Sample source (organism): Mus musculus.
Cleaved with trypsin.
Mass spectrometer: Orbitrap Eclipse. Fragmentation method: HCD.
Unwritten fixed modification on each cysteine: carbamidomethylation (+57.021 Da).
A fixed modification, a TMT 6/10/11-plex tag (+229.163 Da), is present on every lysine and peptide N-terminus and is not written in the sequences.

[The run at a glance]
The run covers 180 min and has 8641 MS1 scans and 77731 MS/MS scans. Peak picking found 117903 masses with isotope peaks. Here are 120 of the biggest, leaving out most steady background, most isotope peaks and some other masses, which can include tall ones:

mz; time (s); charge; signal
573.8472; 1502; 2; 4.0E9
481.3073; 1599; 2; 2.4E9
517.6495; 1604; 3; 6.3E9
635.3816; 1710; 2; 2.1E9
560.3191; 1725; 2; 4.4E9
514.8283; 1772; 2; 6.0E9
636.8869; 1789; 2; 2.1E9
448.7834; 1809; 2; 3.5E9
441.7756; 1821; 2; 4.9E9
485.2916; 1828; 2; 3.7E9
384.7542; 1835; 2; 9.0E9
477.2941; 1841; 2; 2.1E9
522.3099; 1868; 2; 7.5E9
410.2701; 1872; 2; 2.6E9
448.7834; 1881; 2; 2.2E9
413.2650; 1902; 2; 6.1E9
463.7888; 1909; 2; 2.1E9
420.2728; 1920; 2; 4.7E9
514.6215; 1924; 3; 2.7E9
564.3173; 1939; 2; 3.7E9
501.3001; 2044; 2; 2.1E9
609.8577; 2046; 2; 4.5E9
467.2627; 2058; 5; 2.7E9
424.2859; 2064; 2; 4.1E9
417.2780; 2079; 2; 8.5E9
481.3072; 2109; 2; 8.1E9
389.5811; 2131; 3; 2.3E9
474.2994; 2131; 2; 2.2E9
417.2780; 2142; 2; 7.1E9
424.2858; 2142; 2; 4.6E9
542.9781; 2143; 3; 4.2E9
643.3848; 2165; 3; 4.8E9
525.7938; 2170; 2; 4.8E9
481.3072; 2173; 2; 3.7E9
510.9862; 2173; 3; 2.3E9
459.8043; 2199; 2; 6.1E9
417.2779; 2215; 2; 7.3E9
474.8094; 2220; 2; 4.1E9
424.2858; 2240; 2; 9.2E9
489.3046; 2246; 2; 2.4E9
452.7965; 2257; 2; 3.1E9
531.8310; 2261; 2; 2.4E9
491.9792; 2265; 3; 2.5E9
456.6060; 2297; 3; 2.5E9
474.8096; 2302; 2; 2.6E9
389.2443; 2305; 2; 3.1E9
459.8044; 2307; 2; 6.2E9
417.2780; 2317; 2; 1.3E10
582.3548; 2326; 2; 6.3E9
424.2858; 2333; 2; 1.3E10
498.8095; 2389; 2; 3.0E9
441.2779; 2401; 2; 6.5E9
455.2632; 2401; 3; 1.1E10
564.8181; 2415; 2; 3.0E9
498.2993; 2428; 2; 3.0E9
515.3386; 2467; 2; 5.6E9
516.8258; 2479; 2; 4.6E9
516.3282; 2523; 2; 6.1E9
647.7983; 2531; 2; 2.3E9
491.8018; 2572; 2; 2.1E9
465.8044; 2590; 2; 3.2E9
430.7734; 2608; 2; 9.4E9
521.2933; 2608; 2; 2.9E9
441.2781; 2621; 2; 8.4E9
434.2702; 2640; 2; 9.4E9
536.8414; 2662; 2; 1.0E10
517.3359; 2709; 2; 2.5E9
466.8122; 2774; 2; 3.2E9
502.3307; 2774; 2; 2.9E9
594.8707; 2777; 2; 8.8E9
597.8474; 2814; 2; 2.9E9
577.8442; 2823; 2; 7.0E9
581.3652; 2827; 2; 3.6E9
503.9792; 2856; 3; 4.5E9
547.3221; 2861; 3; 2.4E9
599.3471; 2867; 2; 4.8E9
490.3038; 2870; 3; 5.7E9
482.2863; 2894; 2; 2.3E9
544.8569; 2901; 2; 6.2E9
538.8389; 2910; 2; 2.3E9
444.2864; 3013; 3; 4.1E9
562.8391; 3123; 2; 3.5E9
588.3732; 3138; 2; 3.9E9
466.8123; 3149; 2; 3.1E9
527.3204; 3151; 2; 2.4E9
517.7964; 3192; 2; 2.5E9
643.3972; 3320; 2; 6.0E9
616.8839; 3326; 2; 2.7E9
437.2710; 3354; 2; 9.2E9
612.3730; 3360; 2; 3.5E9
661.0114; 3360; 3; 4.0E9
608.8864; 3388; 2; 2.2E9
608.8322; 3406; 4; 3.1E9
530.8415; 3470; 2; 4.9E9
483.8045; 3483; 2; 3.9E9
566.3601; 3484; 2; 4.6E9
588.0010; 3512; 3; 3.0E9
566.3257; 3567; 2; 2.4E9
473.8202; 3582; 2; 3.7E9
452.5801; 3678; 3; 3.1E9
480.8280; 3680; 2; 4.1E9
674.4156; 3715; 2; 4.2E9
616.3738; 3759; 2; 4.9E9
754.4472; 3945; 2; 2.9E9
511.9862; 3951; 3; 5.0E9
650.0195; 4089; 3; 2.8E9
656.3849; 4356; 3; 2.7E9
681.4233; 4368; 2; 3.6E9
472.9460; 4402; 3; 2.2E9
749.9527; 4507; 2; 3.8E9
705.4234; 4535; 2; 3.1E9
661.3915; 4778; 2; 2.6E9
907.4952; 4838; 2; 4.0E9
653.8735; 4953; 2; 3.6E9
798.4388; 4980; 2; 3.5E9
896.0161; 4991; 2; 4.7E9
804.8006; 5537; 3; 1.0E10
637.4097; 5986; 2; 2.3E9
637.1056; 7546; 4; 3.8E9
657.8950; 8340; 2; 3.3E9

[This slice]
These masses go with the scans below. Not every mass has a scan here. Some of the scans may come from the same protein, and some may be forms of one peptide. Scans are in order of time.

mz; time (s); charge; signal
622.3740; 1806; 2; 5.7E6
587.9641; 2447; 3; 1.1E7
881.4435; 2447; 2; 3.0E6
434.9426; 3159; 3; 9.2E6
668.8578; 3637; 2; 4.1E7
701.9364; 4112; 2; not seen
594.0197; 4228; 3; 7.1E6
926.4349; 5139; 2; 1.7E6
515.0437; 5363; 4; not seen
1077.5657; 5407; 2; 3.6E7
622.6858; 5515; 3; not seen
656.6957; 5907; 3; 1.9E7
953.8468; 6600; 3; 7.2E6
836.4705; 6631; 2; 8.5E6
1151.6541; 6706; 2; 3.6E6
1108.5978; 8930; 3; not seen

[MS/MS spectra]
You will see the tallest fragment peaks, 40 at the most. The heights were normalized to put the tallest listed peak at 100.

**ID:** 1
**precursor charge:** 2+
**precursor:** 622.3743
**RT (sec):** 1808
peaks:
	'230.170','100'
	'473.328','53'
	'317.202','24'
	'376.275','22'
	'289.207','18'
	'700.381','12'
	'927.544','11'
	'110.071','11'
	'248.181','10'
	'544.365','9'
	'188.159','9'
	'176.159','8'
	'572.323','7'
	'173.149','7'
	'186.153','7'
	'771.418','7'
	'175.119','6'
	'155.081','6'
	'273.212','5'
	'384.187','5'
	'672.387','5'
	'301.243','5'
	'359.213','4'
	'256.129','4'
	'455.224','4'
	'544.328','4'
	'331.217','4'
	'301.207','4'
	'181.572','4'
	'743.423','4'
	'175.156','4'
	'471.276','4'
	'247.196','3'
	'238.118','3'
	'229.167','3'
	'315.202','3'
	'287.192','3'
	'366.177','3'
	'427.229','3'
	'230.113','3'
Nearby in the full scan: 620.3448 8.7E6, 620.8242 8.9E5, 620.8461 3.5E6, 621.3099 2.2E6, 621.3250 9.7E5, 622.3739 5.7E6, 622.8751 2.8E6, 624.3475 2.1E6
Interpretation: SPGTQAPK (very strong, 99%)
Assignments: 230.170 = intact tag, 473.328 = y2, 317.202 = b1, 376.275 = y1, 289.207 = a1, 700.381 = b5, 927.544 = y7, 544.365 = y3, 572.323 = b4, 771.418 = b6, 155.081 = int. PG, 384.187 = int. PGTQ, 672.387 = a5, 256.129 = int. PGT, 455.224 = int. PGTQA, 544.328 = a4, 743.423 = a6, 471.276 = b3, 238.118 = int. PGT-18, 230.113 = int. TQ

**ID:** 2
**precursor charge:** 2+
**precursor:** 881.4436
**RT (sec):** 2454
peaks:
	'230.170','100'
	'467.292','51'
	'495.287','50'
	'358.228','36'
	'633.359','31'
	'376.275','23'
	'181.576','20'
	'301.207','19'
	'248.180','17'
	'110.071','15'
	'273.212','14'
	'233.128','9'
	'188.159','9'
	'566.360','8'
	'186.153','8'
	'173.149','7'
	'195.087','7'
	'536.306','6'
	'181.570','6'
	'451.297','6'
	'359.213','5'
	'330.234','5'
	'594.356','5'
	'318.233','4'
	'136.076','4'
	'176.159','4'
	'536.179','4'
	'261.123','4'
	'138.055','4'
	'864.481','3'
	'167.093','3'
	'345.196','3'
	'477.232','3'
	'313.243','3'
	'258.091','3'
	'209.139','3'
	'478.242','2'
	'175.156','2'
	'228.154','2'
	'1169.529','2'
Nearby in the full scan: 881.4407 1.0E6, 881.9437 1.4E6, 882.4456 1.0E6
Interpretation: AGHVPYCDPCK (very strong, 99%)
Assignments: 230.170 = intact tag, 467.292 = a3, 495.287 = b3, 358.228 = b2, 633.359 = y3, 376.275 = y1, 301.207 = b1, 110.071 = imm. H, 273.212 = a1, 233.128 = int. PY-28, 566.360 = a4, 195.087 = int. GH, 536.306 = y2, 330.234 = a2, 594.356 = b4, 136.076 = imm. Y, 536.179 = int. PYCD, 261.123 = int. PY, 167.093 = int. GH-28, 258.091 = int. PC

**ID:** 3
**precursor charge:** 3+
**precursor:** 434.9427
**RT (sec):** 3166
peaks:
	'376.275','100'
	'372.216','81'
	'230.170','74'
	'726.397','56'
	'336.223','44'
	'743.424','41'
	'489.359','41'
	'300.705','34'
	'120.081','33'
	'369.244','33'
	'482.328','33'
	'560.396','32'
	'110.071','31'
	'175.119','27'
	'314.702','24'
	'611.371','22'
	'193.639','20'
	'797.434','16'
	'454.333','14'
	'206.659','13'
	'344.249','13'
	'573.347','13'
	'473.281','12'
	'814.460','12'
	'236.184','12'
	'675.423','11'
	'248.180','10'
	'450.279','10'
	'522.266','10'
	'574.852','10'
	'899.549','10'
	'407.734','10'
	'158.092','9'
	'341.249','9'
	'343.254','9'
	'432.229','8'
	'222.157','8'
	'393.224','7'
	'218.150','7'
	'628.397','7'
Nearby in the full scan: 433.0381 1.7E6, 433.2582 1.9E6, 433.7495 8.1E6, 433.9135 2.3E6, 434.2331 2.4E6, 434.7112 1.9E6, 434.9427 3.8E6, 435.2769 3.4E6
Interpretation: RLEDALK (very strong, 99%)
Assignments: 376.275 = y1, 372.216 = b4(2+), 230.170 = intact tag, 726.397 = b4-17, 743.424 = b4, 489.359 = y2, 482.328 = b2-17, 560.396 = y3, 314.702 = b3(2+), 611.371 = b3-17, 193.639 = b1(2+), 797.434 = b5-17, 814.460 = b5, 675.423 = y4, 407.734 = b5(2+), 628.397 = b3

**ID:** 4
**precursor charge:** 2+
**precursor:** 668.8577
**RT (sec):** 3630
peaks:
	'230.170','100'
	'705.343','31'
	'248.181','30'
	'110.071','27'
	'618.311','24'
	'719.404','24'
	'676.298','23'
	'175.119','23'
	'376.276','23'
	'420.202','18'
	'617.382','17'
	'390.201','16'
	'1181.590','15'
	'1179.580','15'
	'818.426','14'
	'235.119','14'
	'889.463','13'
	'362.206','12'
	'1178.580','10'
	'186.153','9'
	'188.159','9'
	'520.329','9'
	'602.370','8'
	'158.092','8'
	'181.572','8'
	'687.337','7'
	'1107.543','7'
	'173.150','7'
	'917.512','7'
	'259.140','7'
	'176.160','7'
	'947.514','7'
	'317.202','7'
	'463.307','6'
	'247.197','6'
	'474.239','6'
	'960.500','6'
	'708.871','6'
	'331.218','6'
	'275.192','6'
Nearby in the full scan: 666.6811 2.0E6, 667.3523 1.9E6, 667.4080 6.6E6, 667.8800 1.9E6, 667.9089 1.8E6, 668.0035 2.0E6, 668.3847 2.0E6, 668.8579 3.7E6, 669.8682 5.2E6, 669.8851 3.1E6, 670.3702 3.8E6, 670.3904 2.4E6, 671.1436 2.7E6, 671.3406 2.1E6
Interpretation: CLDSIAATTR (very strong, 99%)
Assignments: 230.170 = intact tag, 705.343 = b4, 618.311 = b3, 719.404 = y7, 175.119 = y1, 390.201 = b1, 818.426 = b5, 889.463 = b6, 362.206 = a1, 158.092 = y1-17, 687.337 = b4-18, 259.140 = y2-17, 947.514 = y9, 960.500 = b7

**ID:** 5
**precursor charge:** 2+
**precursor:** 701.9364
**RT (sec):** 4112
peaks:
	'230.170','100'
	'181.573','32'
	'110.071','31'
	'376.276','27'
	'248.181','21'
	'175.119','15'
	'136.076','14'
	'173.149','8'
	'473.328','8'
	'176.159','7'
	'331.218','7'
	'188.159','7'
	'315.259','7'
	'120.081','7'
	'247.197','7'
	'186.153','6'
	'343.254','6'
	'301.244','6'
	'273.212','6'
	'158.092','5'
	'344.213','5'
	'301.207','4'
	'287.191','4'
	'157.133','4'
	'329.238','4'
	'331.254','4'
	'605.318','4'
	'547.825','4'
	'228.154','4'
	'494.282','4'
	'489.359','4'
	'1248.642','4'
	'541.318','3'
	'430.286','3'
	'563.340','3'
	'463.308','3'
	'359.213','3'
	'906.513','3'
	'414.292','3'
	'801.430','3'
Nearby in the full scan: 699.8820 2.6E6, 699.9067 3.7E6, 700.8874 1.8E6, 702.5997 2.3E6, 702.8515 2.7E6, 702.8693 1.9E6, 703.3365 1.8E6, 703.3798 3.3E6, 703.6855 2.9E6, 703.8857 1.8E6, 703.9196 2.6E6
Interpretation: VTNQELLK (strong, 90%)
Assignments: 230.170 = intact tag, 376.276 = y1, 301.244 = a1, 329.238 = b1, 489.359 = y2, 430.286 = b2, 801.430 = b5

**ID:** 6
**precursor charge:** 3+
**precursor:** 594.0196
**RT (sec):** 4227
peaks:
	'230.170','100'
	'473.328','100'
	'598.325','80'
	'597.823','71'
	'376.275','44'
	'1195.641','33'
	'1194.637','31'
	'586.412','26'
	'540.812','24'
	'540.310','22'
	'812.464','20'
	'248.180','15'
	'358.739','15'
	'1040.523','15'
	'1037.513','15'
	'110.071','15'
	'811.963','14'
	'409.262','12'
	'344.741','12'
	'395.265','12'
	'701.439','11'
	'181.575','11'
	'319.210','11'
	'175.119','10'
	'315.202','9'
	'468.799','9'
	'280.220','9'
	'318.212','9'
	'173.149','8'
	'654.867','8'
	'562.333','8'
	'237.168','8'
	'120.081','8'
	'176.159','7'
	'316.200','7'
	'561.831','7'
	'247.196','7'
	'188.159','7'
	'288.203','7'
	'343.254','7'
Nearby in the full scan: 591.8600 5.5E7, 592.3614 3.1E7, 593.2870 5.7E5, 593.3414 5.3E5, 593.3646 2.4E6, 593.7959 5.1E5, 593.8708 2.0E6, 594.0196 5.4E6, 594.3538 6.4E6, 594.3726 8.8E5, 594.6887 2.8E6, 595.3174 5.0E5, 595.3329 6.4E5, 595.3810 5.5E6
Interpretation: KETFDDLPK (very strong, 99%)
Assignments: 230.170 = intact tag, 473.328 = y2, 598.325 = b6(2+) 13C, 597.823 = b6(2+), 376.275 = y1, 1195.641 = b6 13C, 1194.637 = b6, 586.412 = y3, 540.812 = b5(2+) 13C, 540.310 = b5(2+), 358.739 = b2(2+), 409.262 = b3(2+), 701.439 = y4, 237.168 = y2(2+), 120.081 = imm. F

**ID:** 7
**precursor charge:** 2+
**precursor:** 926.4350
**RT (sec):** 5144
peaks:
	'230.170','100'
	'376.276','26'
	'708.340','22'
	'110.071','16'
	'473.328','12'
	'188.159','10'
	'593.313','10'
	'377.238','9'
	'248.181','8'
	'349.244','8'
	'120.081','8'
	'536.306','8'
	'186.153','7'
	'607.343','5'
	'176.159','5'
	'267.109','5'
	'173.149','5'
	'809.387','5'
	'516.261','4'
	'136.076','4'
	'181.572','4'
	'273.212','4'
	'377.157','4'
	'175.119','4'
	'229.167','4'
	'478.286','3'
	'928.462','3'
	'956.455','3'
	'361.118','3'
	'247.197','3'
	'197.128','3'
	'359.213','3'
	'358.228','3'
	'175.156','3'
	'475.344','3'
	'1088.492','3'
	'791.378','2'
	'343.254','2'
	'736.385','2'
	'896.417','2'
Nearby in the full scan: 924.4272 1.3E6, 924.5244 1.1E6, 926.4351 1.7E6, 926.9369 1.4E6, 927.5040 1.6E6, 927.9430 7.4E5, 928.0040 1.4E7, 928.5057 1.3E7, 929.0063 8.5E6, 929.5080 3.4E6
Interpretation: FTDDTFCEACK (very strong, 99%)
Assignments: 230.170 = intact tag, 376.276 = y1, 708.340 = b4, 593.313 = b3, 377.238 = b1, 349.244 = a1, 120.081 = imm. F, 536.306 = y2, 607.343 = y3, 809.387 = b5, 478.286 = b2, 928.462 = a6, 956.455 = b6, 361.118 = int. CEA, 791.378 = b5-18, 736.385 = y4, 896.417 = y5

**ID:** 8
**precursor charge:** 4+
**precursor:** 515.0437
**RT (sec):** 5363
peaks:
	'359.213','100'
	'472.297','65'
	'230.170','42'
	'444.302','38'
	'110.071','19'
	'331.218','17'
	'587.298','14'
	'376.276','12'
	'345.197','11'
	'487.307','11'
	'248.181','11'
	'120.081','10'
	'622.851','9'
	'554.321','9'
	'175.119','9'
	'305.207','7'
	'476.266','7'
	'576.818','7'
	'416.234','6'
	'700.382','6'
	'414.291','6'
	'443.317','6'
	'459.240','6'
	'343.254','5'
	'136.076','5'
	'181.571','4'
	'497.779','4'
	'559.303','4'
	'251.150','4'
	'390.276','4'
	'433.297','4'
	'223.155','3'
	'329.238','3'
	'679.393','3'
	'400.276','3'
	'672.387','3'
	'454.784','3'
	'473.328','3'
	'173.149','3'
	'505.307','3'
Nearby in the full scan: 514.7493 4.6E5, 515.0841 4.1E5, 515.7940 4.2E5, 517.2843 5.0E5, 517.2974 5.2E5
Interpretation: N(deam)NQLLHLAFREDK (strong, 90%) or NN(deam)QLLHLAFREDK (very weak, 5%)
The fragments leave the site open.
Assignments for the leading candidate: 230.170 = intact tag, 110.071 = imm. H, 587.298 = b3, 376.276 = y1, 345.197 = b1, 120.081 = imm. F, 622.851 = y8(2+), 554.321 = y7(2+), 700.382 = b4, 459.240 = b2, 497.779 = y6(2+), 559.303 = a3, 679.393 = y9(2+), 672.387 = a4

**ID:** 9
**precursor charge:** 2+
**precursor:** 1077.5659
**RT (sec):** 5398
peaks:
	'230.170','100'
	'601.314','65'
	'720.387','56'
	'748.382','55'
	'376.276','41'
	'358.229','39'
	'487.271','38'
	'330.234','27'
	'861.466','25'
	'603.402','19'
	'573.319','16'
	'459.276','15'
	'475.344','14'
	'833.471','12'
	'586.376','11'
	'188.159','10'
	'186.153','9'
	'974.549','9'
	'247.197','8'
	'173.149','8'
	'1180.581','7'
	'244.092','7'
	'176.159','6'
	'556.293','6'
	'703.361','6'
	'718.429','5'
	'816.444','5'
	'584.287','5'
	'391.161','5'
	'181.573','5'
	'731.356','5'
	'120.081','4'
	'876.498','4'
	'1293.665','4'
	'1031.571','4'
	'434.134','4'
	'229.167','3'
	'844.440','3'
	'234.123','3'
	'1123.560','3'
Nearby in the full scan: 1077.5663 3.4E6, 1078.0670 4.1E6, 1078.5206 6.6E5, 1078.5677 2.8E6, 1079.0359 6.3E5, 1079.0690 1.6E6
Interpretation: QENFILGSCGTDQVK (very strong, 99%)
Assignments: 230.170 = intact tag, 601.314 = b3, 720.387 = a4, 748.382 = b4, 376.276 = y1, 358.229 = b1, 487.271 = b2, 330.234 = a1, 861.466 = b5, 603.402 = y3, 573.319 = a3, 459.276 = a2, 475.344 = y2, 833.471 = a5, 586.376 = y3-17, 974.549 = b6, 1180.581 = y9, 244.092 = int. EN, 718.429 = y4, 584.287 = b3-17, 391.161 = int. ENF, 731.356 = b4-17, 120.081 = imm. F, 876.498 = y6, 1293.665 = y10, 1031.571 = b7, 434.134 = int. CGTD, 844.440 = b5-17, 1123.560 = y8

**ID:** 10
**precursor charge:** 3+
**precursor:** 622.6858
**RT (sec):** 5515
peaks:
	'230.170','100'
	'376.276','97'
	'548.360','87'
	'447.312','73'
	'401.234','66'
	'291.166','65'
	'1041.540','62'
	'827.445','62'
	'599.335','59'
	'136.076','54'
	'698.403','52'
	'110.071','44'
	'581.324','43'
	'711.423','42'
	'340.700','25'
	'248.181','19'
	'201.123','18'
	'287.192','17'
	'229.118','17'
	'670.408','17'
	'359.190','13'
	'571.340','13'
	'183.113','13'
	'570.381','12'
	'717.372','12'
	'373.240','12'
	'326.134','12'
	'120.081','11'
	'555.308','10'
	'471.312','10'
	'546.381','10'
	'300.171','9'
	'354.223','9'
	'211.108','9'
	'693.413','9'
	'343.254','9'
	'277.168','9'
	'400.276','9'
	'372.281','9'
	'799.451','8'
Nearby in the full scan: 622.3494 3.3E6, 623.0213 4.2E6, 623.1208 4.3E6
Interpretation: no peptide assigned

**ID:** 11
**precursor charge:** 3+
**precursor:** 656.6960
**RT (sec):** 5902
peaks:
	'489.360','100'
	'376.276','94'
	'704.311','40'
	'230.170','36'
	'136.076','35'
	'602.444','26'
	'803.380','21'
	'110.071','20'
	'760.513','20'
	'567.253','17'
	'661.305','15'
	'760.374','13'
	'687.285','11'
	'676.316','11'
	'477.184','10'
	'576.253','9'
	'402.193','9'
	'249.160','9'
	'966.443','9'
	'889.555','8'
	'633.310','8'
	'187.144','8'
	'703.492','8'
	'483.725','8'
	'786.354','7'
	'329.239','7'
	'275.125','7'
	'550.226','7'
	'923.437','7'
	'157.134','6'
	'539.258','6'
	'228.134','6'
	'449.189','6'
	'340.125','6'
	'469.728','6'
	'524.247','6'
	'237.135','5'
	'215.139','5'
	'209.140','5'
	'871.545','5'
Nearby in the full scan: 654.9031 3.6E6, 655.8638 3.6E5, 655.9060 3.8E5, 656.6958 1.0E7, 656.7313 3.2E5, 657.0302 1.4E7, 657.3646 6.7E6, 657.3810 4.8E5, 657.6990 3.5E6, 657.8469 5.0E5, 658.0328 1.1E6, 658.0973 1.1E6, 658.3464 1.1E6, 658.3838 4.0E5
Interpretation: no reliable match

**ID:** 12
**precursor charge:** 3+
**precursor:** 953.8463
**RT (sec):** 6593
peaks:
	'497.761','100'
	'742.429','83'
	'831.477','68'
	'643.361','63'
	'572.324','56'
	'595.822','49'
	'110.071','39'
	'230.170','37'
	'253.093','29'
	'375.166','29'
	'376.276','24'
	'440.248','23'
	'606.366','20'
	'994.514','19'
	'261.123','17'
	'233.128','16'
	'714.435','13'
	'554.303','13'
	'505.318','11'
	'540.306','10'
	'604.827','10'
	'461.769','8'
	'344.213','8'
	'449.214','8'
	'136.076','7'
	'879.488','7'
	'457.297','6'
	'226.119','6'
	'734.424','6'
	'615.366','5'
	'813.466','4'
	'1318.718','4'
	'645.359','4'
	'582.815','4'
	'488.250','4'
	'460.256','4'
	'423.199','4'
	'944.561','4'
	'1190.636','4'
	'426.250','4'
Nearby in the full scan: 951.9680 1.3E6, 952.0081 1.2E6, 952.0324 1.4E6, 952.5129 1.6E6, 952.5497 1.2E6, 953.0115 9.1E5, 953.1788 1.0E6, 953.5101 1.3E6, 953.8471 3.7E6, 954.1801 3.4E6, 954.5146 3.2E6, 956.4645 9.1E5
Interpretation: NLDAVHDITVAYPYNIPQTEK (very strong, 99%)
Assignments: 497.761 = b7(2+), 742.429 = b5, 831.477 = y5, 643.361 = b4, 572.324 = b3, 595.822 = b9-18(2+), 110.071 = imm. H, 230.170 = intact tag, 253.093 = int. HD, 375.166 = int. PYN, 376.276 = y1, 440.248 = b6(2+), 606.366 = y3, 994.514 = b7, 261.123 = int. YP, 233.128 = int. YP-28, 714.435 = a5, 554.303 = b8(2+), 505.318 = y2, 604.827 = b9(2+), 344.213 = b1, 136.076 = imm. Y, 879.488 = b6, 457.297 = b2, 226.119 = int. PQ, 734.424 = y4, 615.366 = a4, 813.466 = y5-18, 1318.718 = y9, 645.359 = b10-18(2+), 488.250 = int. PYNI, 423.199 = int. DAVH, 944.561 = y6, 1190.636 = b9-18

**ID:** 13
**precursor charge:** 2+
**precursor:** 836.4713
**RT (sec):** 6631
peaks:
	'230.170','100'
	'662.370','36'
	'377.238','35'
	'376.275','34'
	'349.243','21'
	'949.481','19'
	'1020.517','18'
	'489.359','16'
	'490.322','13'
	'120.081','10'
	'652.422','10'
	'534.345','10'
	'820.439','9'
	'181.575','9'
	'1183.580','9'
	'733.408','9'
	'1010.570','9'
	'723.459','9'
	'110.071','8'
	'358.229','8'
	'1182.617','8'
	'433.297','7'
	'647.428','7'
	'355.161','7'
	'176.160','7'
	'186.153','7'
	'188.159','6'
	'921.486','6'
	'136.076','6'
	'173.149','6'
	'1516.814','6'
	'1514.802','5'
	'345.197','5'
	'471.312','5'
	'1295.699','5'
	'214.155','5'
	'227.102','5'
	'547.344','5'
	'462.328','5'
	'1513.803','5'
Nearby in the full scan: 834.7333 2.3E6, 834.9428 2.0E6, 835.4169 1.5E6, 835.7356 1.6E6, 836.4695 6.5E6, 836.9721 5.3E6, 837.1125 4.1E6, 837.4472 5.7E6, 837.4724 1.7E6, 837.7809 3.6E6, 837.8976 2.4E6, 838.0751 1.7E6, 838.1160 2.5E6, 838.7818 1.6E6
Interpretation: FLGDASEAYLK (very strong, 99%)
Assignments: 230.170 = intact tag, 662.370 = b4, 377.238 = b1, 376.275 = y1, 349.243 = a1, 949.481 = b7, 1020.517 = b8, 489.359 = y2, 490.322 = b2, 120.081 = imm. F, 652.422 = y3, 820.439 = b6, 1183.580 = b9, 733.408 = b5, 1010.570 = y7, 723.459 = y4, 1182.617 = y9, 921.486 = a7, 136.076 = imm. Y, 1295.699 = y10, 547.344 = b3, 462.328 = a2

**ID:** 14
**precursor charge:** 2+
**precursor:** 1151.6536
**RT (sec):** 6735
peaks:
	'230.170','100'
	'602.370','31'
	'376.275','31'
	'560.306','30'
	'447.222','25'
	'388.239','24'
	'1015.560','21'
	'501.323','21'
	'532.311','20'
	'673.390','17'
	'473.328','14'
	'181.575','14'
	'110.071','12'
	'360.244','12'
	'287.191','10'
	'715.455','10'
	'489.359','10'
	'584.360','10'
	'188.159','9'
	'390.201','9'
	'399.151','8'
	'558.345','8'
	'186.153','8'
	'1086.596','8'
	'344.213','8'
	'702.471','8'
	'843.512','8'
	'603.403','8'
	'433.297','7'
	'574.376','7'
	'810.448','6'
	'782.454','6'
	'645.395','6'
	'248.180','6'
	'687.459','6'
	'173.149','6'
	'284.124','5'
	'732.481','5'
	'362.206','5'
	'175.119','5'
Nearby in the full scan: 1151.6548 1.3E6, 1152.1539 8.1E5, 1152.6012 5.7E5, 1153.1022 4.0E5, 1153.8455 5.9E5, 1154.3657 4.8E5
Interpretation: GTLTLQGDALSQADVNLK (very strong, 99%)
Assignments: 230.170 = intact tag, 602.370 = b4, 376.275 = y1, 388.239 = b2, 1015.560 = b8, 501.323 = b3, 473.328 = a3, 360.244 = a2, 287.191 = b1, 715.455 = b5, 489.359 = y2, 584.360 = b4-18, 1086.596 = b9, 702.471 = y4, 843.512 = b6, 603.403 = y3, 574.376 = a4, 687.459 = a5

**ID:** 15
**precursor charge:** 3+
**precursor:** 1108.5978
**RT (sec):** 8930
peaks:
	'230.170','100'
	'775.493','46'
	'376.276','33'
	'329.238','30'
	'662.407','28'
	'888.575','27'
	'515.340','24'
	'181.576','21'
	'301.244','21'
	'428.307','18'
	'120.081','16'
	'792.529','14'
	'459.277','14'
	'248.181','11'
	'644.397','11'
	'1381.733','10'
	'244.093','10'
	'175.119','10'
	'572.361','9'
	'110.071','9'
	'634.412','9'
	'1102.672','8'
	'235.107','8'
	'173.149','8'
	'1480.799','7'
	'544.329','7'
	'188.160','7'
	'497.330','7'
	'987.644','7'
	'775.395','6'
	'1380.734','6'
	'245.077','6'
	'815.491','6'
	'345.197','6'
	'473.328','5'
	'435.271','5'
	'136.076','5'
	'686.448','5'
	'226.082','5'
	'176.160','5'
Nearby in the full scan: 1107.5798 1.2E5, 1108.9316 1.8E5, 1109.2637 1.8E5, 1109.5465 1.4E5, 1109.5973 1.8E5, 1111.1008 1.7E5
Interpretation: VVSFLLVDENEEIQVTNEEDFIRK (strong, 90%)
Assignments: 230.170 = intact tag, 775.493 = b5, 376.276 = y1, 329.238 = b1, 662.407 = b4, 888.575 = b6, 515.340 = b3, 301.244 = a1, 428.307 = b2, 120.081 = imm. F, 792.529 = y4, 644.397 = b4-18, 1381.733 = y9 13C, 244.093 = int. EN, 634.412 = a4, 1102.672 = b8, 235.107 = int. SF, 497.330 = b3-18, 987.644 = b7, 1380.734 = y9, 245.077 = int. DE, 226.082 = int. EN-18

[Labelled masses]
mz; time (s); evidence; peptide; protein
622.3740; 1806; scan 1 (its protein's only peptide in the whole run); SPGTQAPK; Nolc1 (rests on one peptide)
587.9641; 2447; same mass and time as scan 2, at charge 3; AGHVPYCDPCK; Zfyve1
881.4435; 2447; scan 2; AGHVPYCDPCK; Zfyve1
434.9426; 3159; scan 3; RLEDALK; Tmem214
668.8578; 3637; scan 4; CLDSIAATTR; Mettl26
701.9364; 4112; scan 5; VTNQELLK; Tmem214
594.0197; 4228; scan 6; KETFDDLPK; Rab12
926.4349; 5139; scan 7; FTDDTFCEACK; Rab12
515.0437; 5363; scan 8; N(deam)NQLLHLAFREDK (site uncertain); Rogdi
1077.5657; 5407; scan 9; QENFILGSCGTDQVK; Rogdi
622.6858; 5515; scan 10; unassigned; -
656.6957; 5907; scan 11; unassigned; -
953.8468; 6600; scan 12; NLDAVHDITVAYPYNIPQTEK; Lclat1
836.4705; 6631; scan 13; FLGDASEAYLK; Zfyve1
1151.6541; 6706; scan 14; GTLTLQGDALSQADVNLK; Rogdi
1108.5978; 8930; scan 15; VVSFLLVDENEEIQVTNEEDFIRK; Zfyve1

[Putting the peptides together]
- Scans 2, 13 and 15: 3 peptides of Zinc finger FYVE domain-containing protein 1 (Zfyve1, Q810J8). These scans cover residues 65-75, 148-171 and 279-289 of its 777 residues.
- Scans 3 and 5: 2 peptides of Transmembrane protein 214 (Tmem214, Q8BM55). These scans cover residues 110-116 and 445-452 of its 687 residues.
- Scans 6 and 7: 2 peptides of Ras-related protein Rab-12 (Rab12, P35283). These scans cover residues 61-71 and 126-134 of its 243 residues.
- Scans 8, 9 and 14: 3 peptides of Protein rogdi homolog (Rogdi, Q3TDK6). These scans cover residues 58-90 and 94-106 of its 287 residues.